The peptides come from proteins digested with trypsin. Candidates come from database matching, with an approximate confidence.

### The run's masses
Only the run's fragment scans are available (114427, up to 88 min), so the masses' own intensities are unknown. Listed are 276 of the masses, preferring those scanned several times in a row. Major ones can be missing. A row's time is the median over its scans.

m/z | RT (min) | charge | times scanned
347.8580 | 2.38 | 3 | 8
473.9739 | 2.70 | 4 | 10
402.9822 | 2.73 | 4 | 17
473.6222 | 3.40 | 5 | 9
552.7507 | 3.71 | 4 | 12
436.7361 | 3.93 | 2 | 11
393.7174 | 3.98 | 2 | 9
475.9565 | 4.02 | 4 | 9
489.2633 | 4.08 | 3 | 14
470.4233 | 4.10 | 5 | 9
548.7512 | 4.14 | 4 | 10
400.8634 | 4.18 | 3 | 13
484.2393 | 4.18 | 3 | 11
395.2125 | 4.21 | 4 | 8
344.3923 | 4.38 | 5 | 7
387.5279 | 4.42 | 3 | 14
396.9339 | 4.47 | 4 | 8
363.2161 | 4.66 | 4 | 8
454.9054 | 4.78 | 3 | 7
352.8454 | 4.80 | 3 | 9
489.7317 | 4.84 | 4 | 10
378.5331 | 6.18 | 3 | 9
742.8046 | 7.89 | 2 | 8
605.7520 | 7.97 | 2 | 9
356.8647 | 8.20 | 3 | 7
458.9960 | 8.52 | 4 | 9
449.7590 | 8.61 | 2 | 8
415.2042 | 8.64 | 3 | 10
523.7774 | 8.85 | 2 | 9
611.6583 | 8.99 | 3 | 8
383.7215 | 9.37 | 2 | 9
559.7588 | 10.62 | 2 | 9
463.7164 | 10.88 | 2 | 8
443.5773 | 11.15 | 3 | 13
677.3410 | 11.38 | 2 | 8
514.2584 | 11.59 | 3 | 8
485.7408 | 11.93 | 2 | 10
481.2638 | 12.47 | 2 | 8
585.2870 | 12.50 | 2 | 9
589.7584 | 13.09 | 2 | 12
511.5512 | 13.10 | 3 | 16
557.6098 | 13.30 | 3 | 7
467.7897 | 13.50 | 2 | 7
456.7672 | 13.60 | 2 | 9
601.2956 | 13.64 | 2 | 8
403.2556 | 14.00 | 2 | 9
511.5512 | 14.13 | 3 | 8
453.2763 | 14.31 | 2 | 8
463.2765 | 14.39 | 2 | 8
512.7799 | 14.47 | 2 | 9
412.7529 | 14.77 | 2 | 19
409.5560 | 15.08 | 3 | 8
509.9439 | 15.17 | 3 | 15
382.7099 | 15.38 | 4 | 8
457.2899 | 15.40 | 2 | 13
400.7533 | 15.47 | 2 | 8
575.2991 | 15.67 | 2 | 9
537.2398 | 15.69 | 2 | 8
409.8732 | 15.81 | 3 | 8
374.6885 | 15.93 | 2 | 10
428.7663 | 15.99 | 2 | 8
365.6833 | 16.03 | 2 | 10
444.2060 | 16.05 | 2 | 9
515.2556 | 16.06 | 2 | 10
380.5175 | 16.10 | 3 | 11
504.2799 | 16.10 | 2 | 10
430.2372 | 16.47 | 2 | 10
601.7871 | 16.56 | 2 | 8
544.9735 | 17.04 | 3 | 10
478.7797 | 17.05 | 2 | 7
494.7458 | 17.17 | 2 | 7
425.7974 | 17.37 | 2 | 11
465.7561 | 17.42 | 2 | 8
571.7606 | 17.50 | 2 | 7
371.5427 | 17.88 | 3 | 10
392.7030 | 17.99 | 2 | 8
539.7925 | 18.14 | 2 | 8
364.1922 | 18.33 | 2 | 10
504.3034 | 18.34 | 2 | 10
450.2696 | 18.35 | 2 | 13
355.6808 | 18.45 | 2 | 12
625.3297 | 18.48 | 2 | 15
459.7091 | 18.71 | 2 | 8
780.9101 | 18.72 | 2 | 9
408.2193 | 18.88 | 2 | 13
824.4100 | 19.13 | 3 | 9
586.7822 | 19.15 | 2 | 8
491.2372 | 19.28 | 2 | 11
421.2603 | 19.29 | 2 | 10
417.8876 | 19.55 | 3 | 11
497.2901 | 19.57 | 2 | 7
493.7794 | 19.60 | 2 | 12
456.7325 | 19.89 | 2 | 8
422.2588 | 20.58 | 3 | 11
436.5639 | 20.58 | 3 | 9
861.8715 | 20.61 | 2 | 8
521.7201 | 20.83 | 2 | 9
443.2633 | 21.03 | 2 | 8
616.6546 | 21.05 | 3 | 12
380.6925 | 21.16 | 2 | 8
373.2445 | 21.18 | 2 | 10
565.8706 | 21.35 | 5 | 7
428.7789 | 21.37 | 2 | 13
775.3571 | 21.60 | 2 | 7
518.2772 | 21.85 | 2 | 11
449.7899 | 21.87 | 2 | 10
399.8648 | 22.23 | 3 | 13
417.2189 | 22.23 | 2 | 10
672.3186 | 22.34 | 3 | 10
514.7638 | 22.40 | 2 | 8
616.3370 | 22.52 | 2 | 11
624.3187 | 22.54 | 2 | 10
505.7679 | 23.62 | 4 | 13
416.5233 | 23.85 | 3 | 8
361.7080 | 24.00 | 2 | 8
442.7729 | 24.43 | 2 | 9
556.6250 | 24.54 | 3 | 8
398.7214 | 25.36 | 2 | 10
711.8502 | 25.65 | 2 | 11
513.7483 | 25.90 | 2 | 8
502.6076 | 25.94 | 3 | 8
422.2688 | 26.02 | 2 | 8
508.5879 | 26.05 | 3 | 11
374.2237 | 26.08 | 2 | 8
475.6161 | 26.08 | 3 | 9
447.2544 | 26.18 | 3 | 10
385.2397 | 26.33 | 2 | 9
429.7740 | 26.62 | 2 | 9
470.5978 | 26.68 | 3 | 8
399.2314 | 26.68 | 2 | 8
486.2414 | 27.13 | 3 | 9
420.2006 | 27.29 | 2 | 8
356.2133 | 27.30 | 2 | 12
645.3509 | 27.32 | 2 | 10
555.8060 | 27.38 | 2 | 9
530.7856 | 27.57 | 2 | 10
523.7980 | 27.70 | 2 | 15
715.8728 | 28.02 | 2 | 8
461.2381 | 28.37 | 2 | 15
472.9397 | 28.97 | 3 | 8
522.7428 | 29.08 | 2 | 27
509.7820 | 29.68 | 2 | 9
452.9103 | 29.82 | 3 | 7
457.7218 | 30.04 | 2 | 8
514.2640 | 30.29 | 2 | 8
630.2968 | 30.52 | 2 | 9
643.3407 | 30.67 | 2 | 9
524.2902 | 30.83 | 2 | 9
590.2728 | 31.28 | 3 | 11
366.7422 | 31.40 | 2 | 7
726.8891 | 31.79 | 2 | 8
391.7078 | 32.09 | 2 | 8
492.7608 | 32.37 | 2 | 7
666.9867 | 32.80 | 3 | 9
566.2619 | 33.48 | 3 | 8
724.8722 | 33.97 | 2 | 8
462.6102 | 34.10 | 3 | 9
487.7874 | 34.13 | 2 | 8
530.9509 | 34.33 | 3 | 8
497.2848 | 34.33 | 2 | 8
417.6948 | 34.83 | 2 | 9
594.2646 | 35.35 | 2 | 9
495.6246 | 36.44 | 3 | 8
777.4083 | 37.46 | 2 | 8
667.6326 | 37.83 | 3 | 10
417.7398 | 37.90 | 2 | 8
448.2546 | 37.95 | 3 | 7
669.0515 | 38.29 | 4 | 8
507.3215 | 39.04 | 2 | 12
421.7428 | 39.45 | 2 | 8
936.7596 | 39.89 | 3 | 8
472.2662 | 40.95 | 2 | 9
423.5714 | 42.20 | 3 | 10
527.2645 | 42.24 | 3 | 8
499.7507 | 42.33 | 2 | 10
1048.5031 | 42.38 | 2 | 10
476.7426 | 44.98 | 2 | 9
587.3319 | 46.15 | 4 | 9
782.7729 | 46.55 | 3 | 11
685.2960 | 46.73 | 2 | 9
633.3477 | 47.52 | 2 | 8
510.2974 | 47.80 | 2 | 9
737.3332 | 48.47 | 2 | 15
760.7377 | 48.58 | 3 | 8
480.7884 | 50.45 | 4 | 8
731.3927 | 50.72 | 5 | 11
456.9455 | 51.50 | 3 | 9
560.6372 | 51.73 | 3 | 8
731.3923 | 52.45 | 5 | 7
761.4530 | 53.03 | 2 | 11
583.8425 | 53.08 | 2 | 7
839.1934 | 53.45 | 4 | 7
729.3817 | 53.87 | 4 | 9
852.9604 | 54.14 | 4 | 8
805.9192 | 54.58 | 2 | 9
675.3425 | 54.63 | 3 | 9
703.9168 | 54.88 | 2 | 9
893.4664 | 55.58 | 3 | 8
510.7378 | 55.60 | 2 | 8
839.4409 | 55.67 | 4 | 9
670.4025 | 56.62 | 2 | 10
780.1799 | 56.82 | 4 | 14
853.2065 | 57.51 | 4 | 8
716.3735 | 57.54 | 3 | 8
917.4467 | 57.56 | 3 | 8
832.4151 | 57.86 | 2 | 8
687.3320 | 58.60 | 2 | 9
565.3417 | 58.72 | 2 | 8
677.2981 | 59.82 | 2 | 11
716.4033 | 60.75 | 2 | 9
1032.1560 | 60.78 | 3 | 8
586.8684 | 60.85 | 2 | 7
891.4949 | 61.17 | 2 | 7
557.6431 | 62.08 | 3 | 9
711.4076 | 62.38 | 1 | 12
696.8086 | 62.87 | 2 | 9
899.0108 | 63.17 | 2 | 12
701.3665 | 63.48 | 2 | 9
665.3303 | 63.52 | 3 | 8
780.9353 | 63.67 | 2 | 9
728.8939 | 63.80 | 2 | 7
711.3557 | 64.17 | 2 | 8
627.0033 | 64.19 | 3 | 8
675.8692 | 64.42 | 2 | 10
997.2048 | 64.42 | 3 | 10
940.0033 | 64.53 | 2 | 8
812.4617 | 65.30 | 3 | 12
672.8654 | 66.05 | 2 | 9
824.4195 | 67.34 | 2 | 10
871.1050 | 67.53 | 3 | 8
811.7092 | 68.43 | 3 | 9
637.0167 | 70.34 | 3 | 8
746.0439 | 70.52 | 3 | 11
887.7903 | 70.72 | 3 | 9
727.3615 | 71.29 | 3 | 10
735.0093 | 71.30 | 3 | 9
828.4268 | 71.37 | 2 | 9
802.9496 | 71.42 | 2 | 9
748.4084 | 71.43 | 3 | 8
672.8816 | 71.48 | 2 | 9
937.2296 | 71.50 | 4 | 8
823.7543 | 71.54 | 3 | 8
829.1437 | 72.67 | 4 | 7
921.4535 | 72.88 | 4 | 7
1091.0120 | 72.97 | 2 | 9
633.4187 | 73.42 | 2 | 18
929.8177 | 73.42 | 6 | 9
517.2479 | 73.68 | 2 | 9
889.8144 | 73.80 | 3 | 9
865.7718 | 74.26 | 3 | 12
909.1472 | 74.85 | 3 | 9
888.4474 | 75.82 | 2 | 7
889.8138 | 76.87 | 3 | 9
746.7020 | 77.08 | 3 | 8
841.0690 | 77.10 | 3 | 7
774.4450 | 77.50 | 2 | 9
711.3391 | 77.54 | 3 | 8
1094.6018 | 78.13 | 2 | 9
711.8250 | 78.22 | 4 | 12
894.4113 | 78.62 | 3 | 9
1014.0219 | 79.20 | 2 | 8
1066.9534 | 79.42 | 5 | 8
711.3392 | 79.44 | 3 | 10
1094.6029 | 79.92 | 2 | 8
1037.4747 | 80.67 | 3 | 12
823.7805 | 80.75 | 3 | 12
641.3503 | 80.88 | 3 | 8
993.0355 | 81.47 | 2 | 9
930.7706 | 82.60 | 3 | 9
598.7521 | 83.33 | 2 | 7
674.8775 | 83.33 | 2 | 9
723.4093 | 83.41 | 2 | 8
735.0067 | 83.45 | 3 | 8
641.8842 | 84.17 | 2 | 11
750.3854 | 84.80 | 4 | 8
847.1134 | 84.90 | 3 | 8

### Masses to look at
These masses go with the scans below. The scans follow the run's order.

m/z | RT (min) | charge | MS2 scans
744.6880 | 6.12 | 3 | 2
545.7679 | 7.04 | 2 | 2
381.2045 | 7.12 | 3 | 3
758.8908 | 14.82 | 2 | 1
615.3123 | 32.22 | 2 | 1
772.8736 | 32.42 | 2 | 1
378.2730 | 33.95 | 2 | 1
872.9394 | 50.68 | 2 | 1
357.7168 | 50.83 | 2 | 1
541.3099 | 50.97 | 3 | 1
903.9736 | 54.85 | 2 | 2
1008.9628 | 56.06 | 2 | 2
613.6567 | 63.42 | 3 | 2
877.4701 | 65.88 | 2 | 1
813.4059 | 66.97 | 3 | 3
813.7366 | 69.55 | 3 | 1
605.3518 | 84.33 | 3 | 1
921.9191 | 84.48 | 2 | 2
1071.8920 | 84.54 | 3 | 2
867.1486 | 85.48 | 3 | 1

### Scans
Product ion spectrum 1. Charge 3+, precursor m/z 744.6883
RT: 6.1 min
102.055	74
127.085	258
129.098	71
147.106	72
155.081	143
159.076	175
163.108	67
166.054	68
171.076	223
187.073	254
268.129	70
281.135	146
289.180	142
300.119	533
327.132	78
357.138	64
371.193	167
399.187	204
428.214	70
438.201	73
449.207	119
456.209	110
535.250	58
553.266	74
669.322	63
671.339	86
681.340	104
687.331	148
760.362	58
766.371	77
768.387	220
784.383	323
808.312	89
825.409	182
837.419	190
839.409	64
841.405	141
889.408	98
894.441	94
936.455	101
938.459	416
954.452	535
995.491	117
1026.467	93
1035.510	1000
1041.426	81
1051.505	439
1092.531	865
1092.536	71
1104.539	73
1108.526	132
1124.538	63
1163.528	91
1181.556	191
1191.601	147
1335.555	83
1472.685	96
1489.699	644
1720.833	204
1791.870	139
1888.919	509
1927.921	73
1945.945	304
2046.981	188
Assignment: GETGPAGRP[+15.9949]GEVGPP[+15.9949]GPP[+15.9949]GP[+15.9949]AGEK
Estimated confidence: 35%
Assignments: 687.33 y7+; 784.38 y8+; 841.41 y9+; 954.45 y10+; 1051.51 y11+; 1108.53 y12+; 187.07 b2+; 1124.54 b12+; 1181.56 b13+; 669.32 y7-H2O+; 766.37 y8-H2O+; 1927.92 y21-NH3+; 327.13 b4-H2O+; 159.08 a2+; 268.13 internal GPP[+15.9949]; 300.12 internal P[+15.9949]GE; 399.19 internal P[+15.9949]GEV; 438.20 internal P[+15.9949]GPP[+15.9949]G; 456.21 internal P[+15.9949]GEVG; 535.25 internal PP[+15.9949]GPP[+15.9949]G; 553.27 internal P[+15.9949]GEVGP; 102.06 Imm-E

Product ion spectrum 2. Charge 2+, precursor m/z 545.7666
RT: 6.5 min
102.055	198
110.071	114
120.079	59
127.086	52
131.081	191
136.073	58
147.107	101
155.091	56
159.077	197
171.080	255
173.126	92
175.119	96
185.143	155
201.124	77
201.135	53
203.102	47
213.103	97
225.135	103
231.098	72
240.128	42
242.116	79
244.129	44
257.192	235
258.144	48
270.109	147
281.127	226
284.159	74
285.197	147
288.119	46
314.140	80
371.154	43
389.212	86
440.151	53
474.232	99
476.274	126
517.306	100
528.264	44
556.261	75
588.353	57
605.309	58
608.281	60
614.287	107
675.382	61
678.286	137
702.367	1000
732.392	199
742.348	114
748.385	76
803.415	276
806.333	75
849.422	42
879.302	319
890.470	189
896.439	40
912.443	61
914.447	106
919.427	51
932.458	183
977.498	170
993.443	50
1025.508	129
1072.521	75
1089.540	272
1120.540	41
Assignment: GTETPESLEK
Estimated confidence: 99%
Assignments: 476.27 y4+; 605.31 y5+; 702.37 y6+; 803.42 y7+; 932.46 y8+; 159.08 b2+; 288.12 b3+; 258.14 y2-H2O+; 914.45 y8-H2O+; 270.11 b3-H2O+; 371.15 b4-H2O+; 131.08 a2+; 556.26 internal PESLE; 102.06 Imm-E

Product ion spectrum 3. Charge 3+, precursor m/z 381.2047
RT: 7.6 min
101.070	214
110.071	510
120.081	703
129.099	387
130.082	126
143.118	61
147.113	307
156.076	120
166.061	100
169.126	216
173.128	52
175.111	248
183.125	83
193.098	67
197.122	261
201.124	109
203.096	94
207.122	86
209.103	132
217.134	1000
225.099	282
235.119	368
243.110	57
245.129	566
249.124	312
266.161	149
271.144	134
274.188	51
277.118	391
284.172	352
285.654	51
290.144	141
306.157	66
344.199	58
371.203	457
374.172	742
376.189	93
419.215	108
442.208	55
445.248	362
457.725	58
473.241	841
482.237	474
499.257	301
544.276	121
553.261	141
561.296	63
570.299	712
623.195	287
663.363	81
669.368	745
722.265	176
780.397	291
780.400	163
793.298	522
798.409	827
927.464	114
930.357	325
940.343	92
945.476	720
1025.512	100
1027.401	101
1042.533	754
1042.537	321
Assignment: VPFEVAQSHK
Estimated confidence: 99%
Assignments: 147.11 y1+; 284.17 y2+; 371.20 y3+; 499.26 y4+; 570.30 y5+; 285.65 y5++; 669.37 y6+; 798.41 y7+; 945.48 y8+; 1042.53 y9+; 344.20 b3+; 473.24 b4+; 266.16 y2-H2O+; 482.24 y4-NH3+; 780.40 y7-H2O+; 927.46 y8-H2O+; 1025.51 y9-NH3+; 445.25 a4+; 217.13 internal PF-CO; 225.10 internal SH; 245.13 internal PF; 249.12 internal FE-CO; 277.12 internal FE; 374.17 internal PFE; 376.19 internal FEV; 544.28 internal PFEVA; 101.07 Imm-Q; 110.07 Imm-H; 120.08 Imm-F

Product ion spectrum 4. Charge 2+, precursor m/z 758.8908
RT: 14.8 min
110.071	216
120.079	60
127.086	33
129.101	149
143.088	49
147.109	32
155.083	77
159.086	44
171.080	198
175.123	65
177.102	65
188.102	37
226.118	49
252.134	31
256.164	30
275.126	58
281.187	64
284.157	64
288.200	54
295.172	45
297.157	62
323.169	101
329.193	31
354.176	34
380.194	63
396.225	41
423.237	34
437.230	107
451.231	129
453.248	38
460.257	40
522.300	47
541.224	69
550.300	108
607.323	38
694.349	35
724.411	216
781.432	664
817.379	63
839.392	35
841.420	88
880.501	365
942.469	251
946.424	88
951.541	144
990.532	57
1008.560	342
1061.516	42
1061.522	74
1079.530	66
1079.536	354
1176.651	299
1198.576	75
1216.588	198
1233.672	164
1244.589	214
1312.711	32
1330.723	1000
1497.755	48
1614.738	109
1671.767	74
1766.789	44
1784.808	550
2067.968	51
Assignment: GEPGPAGAVGPAGAVGPR
Estimated confidence: 90%
Assignments: 329.19 y3+; 724.41 y8+; 781.43 y9+; 880.50 y10+; 951.54 y11+; 1008.56 y12+; 1176.65 y14+; 1233.67 y15+; 1330.72 y16+; 226.12 internal GPA; 252.13 internal PGP; 297.16 internal PAGA; 323.17 internal PGPA; 380.19 internal PGPAG; 396.23 internal PAGAV; 451.23 internal PGPAGA; 453.25 internal PAGAVG

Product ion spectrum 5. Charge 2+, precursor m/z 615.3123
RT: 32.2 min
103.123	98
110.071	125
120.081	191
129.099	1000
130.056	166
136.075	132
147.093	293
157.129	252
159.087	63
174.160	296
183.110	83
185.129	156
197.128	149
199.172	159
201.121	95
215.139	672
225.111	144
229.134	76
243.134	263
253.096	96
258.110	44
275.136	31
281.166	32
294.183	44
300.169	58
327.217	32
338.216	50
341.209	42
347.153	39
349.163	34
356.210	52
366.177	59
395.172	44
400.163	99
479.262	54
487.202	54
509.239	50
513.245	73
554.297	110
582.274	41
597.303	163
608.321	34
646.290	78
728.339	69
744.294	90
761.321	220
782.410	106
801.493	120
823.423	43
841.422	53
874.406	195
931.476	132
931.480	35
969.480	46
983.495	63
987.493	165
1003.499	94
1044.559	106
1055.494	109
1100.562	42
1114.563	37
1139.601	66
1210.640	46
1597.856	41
Assignment: EILLDHFSQQ
Estimated confidence: 99%
Assignments: 275.14 y2+; 509.24 y4+; 646.29 y5+; 761.32 y6+; 874.41 y7+; 987.49 y8+; 1100.56 y9+; 243.13 b2+; 258.11 y2-NH3+; 744.29 y6-NH3+; 969.48 y8-H2O+; 215.14 a2+; 366.18 internal LDH; 400.16 internal DHF; 479.26 internal LLDH; 513.25 internal LDHF; 110.07 Imm-H; 120.08 Imm-F

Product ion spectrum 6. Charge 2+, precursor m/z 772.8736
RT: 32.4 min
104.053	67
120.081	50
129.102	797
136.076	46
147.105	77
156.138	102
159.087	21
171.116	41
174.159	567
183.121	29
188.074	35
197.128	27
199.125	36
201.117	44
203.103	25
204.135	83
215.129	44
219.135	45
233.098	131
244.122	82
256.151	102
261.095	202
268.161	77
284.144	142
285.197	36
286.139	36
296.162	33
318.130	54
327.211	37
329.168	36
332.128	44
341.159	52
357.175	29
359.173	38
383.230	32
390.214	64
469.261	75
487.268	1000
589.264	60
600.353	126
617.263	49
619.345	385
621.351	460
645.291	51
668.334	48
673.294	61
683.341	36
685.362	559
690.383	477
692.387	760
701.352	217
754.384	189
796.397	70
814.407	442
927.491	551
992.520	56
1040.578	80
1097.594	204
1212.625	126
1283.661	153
Assignment: MEADGLIEPVAQDR at M+1
Estimated confidence: 99%
Assignments: 685.36 y6+; 814.41 y7+; 927.49 y8+; 1040.58 y9+; 1097.59 y10+; 1212.63 y11+; 1283.66 y12+; 332.13 b3+; 617.26 b6+; 668.33 y6-NH3+; 796.40 y7-H2O+; 233.10 a2+; 589.26 a6+; 286.14 internal DGL; 357.18 internal ADGL; 104.05 Imm-M

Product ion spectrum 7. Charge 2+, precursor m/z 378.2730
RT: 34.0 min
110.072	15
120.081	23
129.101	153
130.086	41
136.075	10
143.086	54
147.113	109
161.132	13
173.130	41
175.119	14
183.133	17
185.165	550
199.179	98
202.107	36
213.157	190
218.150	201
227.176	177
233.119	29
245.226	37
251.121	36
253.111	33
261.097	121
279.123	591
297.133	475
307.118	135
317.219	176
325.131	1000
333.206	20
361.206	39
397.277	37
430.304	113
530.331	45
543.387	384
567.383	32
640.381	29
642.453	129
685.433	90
Assignment: LVLLVAK
Estimated confidence: 95%
Assignments: 147.11 y1+; 218.15 y2+; 317.22 y3+; 430.30 y4+; 543.39 y5+; 642.45 y6+; 213.16 b2+; 129.10 y1-H2O+; 130.09 y1-NH3+; 185.17 a2+

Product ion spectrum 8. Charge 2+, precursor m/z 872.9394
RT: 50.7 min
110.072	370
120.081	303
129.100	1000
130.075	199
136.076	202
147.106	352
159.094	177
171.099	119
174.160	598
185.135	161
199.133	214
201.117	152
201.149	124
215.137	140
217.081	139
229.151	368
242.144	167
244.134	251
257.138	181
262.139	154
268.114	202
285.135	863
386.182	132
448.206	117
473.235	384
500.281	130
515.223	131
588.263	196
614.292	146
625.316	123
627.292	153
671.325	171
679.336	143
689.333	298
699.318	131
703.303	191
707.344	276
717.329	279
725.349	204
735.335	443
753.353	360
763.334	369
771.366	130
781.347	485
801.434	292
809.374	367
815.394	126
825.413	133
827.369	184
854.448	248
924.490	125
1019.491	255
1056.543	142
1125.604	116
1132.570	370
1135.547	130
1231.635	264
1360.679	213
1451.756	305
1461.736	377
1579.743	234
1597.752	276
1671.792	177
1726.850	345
Assignment: FHTEVLSELLQADDK
Estimated confidence: 99%
Assignments: 262.14 y2+; 448.21 y4+; 285.14 b2+; 386.18 b3+; 515.22 b4+; 614.29 b5+; 1056.54 b9+; 257.14 a2+; 110.07 Imm-H; 120.08 Imm-F

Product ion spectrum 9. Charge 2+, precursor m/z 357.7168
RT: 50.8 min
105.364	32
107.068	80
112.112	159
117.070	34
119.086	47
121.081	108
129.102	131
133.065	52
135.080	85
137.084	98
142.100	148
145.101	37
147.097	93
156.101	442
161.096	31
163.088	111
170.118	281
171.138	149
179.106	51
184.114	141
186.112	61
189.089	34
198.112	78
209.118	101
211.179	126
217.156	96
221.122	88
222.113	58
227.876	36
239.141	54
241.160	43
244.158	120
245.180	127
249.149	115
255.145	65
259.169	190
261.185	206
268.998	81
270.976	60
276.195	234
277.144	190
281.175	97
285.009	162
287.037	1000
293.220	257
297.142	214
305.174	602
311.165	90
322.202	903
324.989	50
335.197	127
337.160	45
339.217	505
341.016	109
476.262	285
Assignment: unidentified

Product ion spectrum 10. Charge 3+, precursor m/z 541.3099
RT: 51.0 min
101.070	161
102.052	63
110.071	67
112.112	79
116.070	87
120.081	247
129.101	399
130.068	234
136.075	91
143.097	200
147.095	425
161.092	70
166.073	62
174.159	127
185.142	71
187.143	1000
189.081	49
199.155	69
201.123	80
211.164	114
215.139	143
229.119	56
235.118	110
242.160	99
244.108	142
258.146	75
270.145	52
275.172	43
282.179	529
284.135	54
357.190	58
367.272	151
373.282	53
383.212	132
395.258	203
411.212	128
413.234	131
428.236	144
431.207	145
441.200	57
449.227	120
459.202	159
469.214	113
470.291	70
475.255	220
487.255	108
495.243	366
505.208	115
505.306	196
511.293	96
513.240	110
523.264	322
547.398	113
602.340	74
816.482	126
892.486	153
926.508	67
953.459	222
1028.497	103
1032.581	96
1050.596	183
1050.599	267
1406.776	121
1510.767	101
Assignment: TIWGLPHTIDVLQK at M+1
Estimated confidence: 85%
Assignments: 275.17 y2+; 816.48 y7+; 1050.60 y9+; 1406.78 y12+; 215.14 b2+; 129.10 y1-H2O+; 258.15 y2-NH3+; 470.29 y4-NH3+; 1032.58 y9-H2O+; 383.21 b3-H2O+; 187.14 a2+; 357.19 internal IWG; 101.07 Imm-Q; 110.07 Imm-H

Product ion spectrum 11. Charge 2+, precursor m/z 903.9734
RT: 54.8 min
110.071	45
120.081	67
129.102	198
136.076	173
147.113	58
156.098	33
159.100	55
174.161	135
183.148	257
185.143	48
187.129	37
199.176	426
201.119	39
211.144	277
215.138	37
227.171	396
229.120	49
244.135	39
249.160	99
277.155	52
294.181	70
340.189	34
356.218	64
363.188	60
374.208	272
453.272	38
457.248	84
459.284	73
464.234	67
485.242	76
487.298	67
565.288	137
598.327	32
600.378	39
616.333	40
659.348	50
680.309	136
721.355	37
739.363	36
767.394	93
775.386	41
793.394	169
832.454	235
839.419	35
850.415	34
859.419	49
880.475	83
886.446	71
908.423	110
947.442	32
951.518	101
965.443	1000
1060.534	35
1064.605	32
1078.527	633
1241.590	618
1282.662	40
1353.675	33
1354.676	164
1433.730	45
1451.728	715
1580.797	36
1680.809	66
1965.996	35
Assignment: LLEPLYIGDIDTTSEK
Estimated confidence: 99%
Assignments: 147.11 y1+; 363.19 y3+; 464.23 y4+; 565.29 y5+; 680.31 y6+; 793.39 y7+; 908.42 y8+; 965.44 y9+; 1078.53 y10+; 1241.59 y11+; 1354.68 y12+; 1451.73 y13+; 356.22 b3+; 453.27 b4+; 129.10 y1-H2O+; 775.39 y7-H2O+; 1433.73 y13-H2O+; 183.15 internal PL-CO; 211.14 internal PL; 229.12 internal DI; 249.16 internal LY-CO; 277.16 internal LY; 340.19 internal LEP; 374.21 internal PLY; 136.08 Imm-Y

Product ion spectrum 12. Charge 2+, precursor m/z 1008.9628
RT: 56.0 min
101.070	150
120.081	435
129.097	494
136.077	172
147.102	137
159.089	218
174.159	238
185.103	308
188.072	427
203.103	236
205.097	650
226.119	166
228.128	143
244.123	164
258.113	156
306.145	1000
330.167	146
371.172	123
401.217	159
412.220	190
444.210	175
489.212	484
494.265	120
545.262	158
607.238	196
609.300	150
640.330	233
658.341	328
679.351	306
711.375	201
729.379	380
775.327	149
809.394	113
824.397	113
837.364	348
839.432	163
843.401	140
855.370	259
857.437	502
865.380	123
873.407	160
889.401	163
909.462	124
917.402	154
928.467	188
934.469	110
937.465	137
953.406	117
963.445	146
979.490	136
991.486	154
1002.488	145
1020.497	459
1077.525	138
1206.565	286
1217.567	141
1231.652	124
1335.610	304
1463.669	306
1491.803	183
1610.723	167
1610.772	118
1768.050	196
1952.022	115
Assignment: DKAETLAQYGEEQFTTW
Estimated confidence: 99%
Assignments: 205.10 y1+; 306.15 y2+; 444.21 b4+; 545.26 b5+; 658.34 b6+; 729.38 b7+; 857.44 b8+; 1020.50 b9+; 1077.53 b10+; 1206.57 b11+; 1335.61 b12+; 1463.67 b13+; 1610.72 b14+; 226.12 b2-H2O+; 640.33 b6-H2O+; 711.38 b7-H2O+; 839.43 b8-H2O+; 1002.49 b9-H2O+; 203.10 internal TT; 101.07 Imm-Q; 120.08 Imm-F; 136.08 Imm-Y

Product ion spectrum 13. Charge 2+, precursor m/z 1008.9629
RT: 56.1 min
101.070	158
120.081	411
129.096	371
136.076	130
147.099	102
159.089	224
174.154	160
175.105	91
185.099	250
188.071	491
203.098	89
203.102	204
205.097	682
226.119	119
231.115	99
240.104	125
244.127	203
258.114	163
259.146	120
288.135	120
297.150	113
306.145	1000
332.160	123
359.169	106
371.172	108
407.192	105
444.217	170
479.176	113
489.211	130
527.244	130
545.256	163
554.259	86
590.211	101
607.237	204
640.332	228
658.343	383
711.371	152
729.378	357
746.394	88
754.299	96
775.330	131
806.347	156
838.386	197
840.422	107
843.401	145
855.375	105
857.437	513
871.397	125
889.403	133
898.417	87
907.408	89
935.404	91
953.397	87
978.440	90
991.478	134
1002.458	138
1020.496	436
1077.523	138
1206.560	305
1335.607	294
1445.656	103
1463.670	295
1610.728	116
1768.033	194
Same precursor as scan 12 and at about the same time. Shared peaks include that scan's b9+, b10+, b11+, b12+, b13+, b14+, y1+ and y2+.
Assignment: DKAETLAQYGEEQFTTW
Estimated confidence: 99%
Assignments: 205.10 y1+; 306.15 y2+; 407.19 y3+; 554.26 y4+; 244.13 b2+; 545.26 b5+; 658.34 b6+; 729.38 b7+; 857.44 b8+; 1020.50 b9+; 1077.52 b10+; 1206.56 b11+; 1335.61 b12+; 1463.67 b13+; 1610.73 b14+; 288.14 y2-H2O+; 226.12 b2-H2O+; 527.24 b5-H2O+; 640.33 b6-H2O+; 711.37 b7-H2O+; 1445.66 b13-H2O+; 203.10 internal TT; 479.18 internal YGEE; 101.07 Imm-Q; 120.08 Imm-F; 136.08 Imm-Y; 159.09 Imm-W

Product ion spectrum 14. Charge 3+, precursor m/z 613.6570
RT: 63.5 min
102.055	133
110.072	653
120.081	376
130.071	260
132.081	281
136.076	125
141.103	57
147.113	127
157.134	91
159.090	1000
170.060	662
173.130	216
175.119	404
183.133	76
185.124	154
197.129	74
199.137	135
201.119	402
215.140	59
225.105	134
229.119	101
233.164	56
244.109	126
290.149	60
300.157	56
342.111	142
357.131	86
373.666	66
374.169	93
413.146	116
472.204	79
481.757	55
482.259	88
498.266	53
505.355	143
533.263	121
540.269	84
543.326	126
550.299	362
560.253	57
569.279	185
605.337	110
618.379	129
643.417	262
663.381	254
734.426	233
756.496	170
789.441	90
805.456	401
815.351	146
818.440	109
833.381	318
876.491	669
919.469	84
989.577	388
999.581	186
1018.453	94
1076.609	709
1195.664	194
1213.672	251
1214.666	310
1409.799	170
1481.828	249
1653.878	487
Assignment: WGDAPVHSIAAALFLDR
Estimated confidence: 99%
Assignments: 175.12 y1+; 290.15 y2+; 550.30 y4+; 663.38 y5+; 734.43 y6+; 805.46 y7+; 876.49 y8+; 989.58 y9+; 1076.61 y10+; 1213.67 y11+; 1409.80 y13+; 244.11 b2+; 1195.66 y11-H2O+; 818.44 y16-NH3++; 197.13 internal PV; 605.34 internal PVHSIA; 110.07 Imm-H; 120.08 Imm-F; 159.09 Imm-W; 1214.67 y11+ M+1
Probably co-isolated: DLNELLLLER (2+, m/z 614.35): 229.12 b2+; 472.20 b4+; 643.42 y5+; 756.50 y6+; 999.58 y8+

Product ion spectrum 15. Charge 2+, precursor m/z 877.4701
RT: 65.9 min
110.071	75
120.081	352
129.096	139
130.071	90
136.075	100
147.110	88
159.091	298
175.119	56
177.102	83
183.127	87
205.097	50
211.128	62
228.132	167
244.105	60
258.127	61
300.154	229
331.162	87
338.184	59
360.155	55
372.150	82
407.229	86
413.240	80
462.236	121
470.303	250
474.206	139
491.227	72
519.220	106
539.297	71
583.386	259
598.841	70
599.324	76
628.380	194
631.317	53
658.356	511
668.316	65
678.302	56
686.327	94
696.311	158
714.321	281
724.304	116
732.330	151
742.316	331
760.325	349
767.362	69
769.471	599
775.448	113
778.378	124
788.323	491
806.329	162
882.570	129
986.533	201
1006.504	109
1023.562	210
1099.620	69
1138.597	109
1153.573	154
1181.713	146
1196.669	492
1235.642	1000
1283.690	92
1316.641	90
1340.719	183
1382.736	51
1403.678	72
Assignment: LNWGSPLSQLPVWEK
Estimated confidence: 99%
Assignments: 147.11 y1+; 462.24 y3+; 658.36 y5+; 986.53 y8+; 1099.62 y9+; 1196.67 y10+; 598.84 y10++; 1283.69 y11+; 1340.72 y12+; 228.13 b2+; 159.09 Imm-W

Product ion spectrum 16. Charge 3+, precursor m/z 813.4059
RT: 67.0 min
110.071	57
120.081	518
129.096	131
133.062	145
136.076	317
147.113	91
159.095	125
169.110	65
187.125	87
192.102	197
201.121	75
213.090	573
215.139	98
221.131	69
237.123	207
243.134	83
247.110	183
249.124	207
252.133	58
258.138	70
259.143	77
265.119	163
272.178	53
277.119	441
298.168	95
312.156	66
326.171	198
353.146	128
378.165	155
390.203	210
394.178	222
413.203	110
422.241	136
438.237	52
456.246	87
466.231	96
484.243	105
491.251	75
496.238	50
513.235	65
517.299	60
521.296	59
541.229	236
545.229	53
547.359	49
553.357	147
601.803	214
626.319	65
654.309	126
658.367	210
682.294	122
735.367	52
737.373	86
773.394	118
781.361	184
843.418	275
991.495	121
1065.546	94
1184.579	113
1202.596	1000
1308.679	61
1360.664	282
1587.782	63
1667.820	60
Assignment: YTFEIVPDISAPNAFDHVFQK
Estimated confidence: 99%
Assignments: 147.11 y1+; 422.24 y3+; 658.37 y5+; 773.39 y6+; 991.50 y8+; 1202.60 y10+; 601.80 y10++; 1360.66 y12+; 737.37 y13++; 843.42 y15++; 265.12 b2+; 541.23 b4+; 654.31 b5+; 1184.58 y10-H2O+; 1667.82 y15-H2O+; 247.11 b2-H2O+; 394.18 b3-H2O+; 735.37 b6-H2O+; 237.12 a2+; 513.24 a4+; 626.32 a5+; 201.12 internal IS; 215.14 internal EI-CO; 243.13 internal EI; 249.12 internal TF; 277.12 internal FE; 312.16 internal VPD; 326.17 internal PDI; 378.17 internal TFE; 390.20 internal FEI; 413.20 internal PDIS; 484.24 internal PDISA; 491.25 internal TFEI; 682.29 internal PNAFDH; 110.07 Imm-H; 120.08 Imm-F; 136.08 Imm-Y

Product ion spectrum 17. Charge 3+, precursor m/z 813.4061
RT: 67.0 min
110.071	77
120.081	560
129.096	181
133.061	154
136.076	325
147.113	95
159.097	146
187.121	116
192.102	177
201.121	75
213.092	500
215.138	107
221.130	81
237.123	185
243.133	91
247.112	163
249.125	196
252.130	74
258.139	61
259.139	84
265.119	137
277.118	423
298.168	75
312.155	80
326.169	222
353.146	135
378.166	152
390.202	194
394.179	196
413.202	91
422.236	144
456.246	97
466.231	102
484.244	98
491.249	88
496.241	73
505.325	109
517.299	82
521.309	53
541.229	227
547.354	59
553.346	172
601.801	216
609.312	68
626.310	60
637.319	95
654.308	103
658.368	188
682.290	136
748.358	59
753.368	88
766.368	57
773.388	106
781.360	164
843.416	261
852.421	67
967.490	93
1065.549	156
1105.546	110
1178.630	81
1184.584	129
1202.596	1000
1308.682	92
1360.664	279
Same precursor as scan 16 and at about the same time. The peaks in common include that scan's y1+, y3+, y5+, y6+, y10+, y10++, y12+ and y15++.
Assignment: YTFEIVPDISAPNAFDHVFQK
Estimated confidence: 99%
Assignments: 147.11 y1+; 422.24 y3+; 521.31 y4+; 658.37 y5+; 773.39 y6+; 1105.55 y9+; 1202.60 y10+; 601.80 y10++; 637.32 y11++; 1360.66 y12+; 843.42 y15++; 265.12 b2+; 541.23 b4+; 654.31 b5+; 1184.58 y10-H2O+; 394.18 b3-H2O+; 237.12 a2+; 201.12 internal IS; 215.14 internal EI-CO; 221.13 internal TF-CO; 243.13 internal EI; 249.13 internal TF; 277.12 internal FE; 312.16 internal VPD; 326.17 internal PDI; 378.17 internal TFE; 390.20 internal FEI; 413.20 internal PDIS; 491.25 internal TFEI; 682.29 internal PNAFDH; 110.07 Imm-H; 120.08 Imm-F; 136.08 Imm-Y

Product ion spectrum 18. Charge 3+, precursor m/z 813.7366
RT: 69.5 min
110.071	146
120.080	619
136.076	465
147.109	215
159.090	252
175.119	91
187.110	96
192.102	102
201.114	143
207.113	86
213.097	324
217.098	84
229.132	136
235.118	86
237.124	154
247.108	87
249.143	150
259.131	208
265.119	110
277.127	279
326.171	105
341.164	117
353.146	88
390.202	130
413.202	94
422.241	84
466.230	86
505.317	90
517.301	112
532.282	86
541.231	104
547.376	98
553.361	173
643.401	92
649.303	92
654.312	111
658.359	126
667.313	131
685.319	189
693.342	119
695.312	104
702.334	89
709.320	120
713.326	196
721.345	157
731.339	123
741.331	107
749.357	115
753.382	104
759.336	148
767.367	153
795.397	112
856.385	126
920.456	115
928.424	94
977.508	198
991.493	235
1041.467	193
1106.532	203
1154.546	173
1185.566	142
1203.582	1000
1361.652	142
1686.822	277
Against scan 17, the neutral mass is about 0.99 Da heavier. Shared peaks include that scan's b2+, b4+, b5+, y3+ and y5+. Moved by the same mass: that scan's y9+ to 1106.53, y10+ to 1203.58, y12+ to 1361.65.
Assignment: YTFEIVPDISAPN[+0.9840]AFDHVFQK
Estimated confidence: 99%
Assignments: 422.24 y3+; 658.36 y5+; 920.46 y7+; 991.49 y8+; 1106.53 y9+; 1203.58 y10+; 1361.65 y12+; 795.40 y14++; 1686.82 y15+; 265.12 b2+; 541.23 b4+; 654.31 b5+; 753.38 b6+; 1185.57 y10-H2O+; 247.11 b2-H2O+; 237.12 a2+; 326.17 internal PDI; 390.20 internal FEI; 413.20 internal PDIS; 110.07 Imm-H; 120.08 Imm-F; 136.08 Imm-Y

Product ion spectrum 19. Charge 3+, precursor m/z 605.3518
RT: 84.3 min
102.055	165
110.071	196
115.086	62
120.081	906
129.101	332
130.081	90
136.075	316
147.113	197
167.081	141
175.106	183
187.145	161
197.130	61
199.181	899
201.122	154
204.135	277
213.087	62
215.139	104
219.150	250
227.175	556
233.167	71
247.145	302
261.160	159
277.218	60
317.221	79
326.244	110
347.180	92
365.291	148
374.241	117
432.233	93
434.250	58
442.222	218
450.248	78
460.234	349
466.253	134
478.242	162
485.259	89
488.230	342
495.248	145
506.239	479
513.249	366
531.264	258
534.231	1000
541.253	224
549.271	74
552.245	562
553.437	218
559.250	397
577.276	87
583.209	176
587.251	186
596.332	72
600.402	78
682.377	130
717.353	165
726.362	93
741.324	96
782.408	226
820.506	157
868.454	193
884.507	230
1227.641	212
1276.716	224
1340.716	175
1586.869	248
Assignment: IIVFIDEVHM[+15.9949]LLGLGK at M+1
Estimated confidence: 99%
Assignments: 147.11 y1+; 204.14 y2+; 317.22 y3+; 374.24 y4+; 600.40 y6+; 884.51 y8+; 1227.64 y11+; 1340.72 y12+; 1586.87 y14+; 227.18 b2+; 326.24 b3+; 129.10 y1-H2O+; 820.51 y8-CH4SO+; 199.18 a2+; 102.06 Imm-E; 110.07 Imm-H; 120.08 Imm-F

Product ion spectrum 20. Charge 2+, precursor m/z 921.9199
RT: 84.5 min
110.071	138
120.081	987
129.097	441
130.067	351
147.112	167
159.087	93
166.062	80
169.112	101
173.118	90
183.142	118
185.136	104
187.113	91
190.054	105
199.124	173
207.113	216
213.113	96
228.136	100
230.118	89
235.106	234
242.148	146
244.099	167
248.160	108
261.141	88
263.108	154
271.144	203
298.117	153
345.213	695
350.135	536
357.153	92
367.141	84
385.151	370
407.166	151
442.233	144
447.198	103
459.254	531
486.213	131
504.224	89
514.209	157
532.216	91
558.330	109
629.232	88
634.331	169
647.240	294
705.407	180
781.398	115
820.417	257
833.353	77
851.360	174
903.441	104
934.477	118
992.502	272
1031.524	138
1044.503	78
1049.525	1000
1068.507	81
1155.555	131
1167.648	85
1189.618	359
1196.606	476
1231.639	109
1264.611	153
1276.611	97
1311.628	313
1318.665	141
Assignment: [-17.0265]-QWSFDFGATDFVNPTK
Estimated confidence: 99%
Assignments: 147.11 y1+; 248.16 y2+; 345.21 y3+; 459.25 y4+; 558.33 y5+; 820.42 y7+; 992.50 y9+; 1049.53 y10+; 1196.61 y11+; 1311.63 y12+; 298.12 b2+; 385.15 b3+; 532.22 b4+; 647.24 b5+; 442.23 y4-NH3+; 903.44 y8-H2O+; 1031.52 y10-H2O+; 367.14 b3-H2O+; 514.21 b4-H2O+; 629.23 b5-H2O+; 357.15 a3+; 504.22 a4+; 207.11 internal SF-CO; 235.11 internal SF; 350.14 internal SFD; 120.08 Imm-F

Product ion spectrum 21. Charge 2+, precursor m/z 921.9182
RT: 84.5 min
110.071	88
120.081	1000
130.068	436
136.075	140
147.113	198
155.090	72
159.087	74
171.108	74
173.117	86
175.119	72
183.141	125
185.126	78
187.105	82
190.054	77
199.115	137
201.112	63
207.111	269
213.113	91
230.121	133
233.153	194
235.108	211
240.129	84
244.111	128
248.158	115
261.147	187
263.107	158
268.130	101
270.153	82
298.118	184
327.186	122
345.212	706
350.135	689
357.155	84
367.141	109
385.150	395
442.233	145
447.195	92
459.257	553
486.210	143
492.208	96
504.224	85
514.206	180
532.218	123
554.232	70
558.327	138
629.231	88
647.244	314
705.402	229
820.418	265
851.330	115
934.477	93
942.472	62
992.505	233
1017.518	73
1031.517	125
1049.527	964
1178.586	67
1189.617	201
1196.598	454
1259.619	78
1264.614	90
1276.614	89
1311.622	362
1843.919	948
Same precursor as scan 20 and at about the same time. Recurring here: that scan's y3+, y4+, y5+, y7+, y9+, y10+, y11+ and y12+.
Assignment: [-17.0265]-QWSFDFGATDFVNPTK
Estimated confidence: 99%
Assignments: 147.11 y1+; 248.16 y2+; 345.21 y3+; 459.26 y4+; 558.33 y5+; 705.40 y6+; 820.42 y7+; 992.51 y9+; 1049.53 y10+; 1196.60 y11+; 1311.62 y12+; 298.12 b2+; 385.15 b3+; 532.22 b4+; 647.24 b5+; 851.33 b7+; 442.23 y4-NH3+; 1031.52 y10-H2O+; 1178.59 y11-H2O+; 367.14 b3-H2O+; 514.21 b4-H2O+; 629.23 b5-H2O+; 357.16 a3+; 504.22 a4+; 207.11 internal SF-CO; 235.11 internal SF; 350.14 internal SFD; 120.08 Imm-F

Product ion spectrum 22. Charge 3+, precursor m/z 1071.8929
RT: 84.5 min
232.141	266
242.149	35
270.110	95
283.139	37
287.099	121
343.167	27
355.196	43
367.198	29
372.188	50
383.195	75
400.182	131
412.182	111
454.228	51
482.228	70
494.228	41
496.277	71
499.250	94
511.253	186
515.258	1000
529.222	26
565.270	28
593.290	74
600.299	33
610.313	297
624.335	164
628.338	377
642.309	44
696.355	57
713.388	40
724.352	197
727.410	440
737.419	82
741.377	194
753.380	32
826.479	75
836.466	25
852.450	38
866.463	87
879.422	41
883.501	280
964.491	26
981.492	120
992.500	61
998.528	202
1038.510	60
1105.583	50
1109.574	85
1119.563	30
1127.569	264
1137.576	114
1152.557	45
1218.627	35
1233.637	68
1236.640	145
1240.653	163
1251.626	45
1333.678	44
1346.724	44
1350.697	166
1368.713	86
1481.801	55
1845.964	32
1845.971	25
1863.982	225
Assignment: DGNLVEIPANEVVPGDILQLEDGVVIPADGR
Estimated confidence: 99%
Assignments: 232.14 y2+; 515.26 y5+; 628.34 y6+; 727.41 y7+; 826.48 y8+; 883.50 y9+; 998.53 y10+; 1127.57 y11+; 1240.65 y12+; 1368.71 y13+; 1481.80 y14+; 1863.98 y18+; 287.10 b3+; 400.18 b4+; 499.25 b5+; 741.38 b7+; 1152.56 b11+; 1251.63 b12+; 1350.70 b13+; 1845.96 b18+; 981.49 y10-NH3+; 1845.97 y18-H2O+; 482.23 b5-NH3+; 724.35 b7-NH3+; 372.19 a4+; 713.39 a7+; 242.15 internal LQ; 270.11 internal PGD; 283.14 internal PAN; 383.20 internal PGDI; 412.18 internal PANE; 496.28 internal PGDIL; 511.25 internal PANEV; 624.34 internal PGDILQ

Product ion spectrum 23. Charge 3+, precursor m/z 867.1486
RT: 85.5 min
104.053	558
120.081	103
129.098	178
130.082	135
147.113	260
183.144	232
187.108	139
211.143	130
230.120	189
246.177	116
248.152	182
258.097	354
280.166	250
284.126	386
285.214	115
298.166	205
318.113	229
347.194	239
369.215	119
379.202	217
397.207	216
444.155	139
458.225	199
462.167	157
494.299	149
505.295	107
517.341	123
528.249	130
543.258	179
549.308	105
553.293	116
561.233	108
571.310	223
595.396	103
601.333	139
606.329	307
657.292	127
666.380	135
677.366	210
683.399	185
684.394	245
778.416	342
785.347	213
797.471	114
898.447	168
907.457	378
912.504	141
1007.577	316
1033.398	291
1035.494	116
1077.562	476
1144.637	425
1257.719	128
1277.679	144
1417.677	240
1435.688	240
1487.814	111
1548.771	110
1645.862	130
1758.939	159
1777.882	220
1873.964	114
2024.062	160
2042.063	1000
Assignment: TQDLLLLDVTPLSLGIETAGGIMTK
Estimated confidence: 99%
Assignments: 147.11 y1+; 379.20 y3+; 549.31 y5+; 606.33 y6+; 677.37 y7+; 778.42 y8+; 907.46 y9+; 1077.56 y11+; 1277.68 y13+; 1487.81 y15+; 458.23 b4+; 571.31 b5+; 684.39 b6+; 797.47 b7+; 912.50 b8+; 666.38 b6-H2O+; 104.05 Imm-M

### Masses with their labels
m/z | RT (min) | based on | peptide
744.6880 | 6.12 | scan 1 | GETGPAGRP[+15.9949]GEVGPP[+15.9949]GPP[+15.9949]GP[+15.9949]AGEK (only a guess)
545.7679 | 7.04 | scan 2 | GTETPESLEK
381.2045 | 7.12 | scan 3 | VPFEVAQSHK
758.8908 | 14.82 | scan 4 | GEPGPAGAVGPAGAVGPR
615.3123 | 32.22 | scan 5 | EILLDHFSQQ
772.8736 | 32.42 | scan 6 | MEADGLIEPVAQDR at M+1
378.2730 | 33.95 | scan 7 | LVLLVAK
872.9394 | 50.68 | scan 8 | FHTEVLSELLQADDK
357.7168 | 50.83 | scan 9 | no label
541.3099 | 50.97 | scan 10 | TIWGLPHTIDVLQK at M+1
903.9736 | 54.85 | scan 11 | LLEPLYIGDIDTTSEK
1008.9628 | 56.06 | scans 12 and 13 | DKAETLAQYGEEQFTTW
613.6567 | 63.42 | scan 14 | WGDAPVHSIAAALFLDR
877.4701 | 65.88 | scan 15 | LNWGSPLSQLPVWEK
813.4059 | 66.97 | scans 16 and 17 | YTFEIVPDISAPNAFDHVFQK
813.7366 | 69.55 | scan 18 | YTFEIVPDISAPN[+0.9840]AFDHVFQK
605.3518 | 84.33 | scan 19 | IIVFIDEVHM[+15.9949]LLGLGK at M+1
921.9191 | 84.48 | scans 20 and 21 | [-17.0265]-QWSFDFGATDFVNPTK
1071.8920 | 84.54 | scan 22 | DGNLVEIPANEVVPGDILQLEDGVVIPADGR
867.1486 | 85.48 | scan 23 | TQDLLLLDVTPLSLGIETAGGIMTK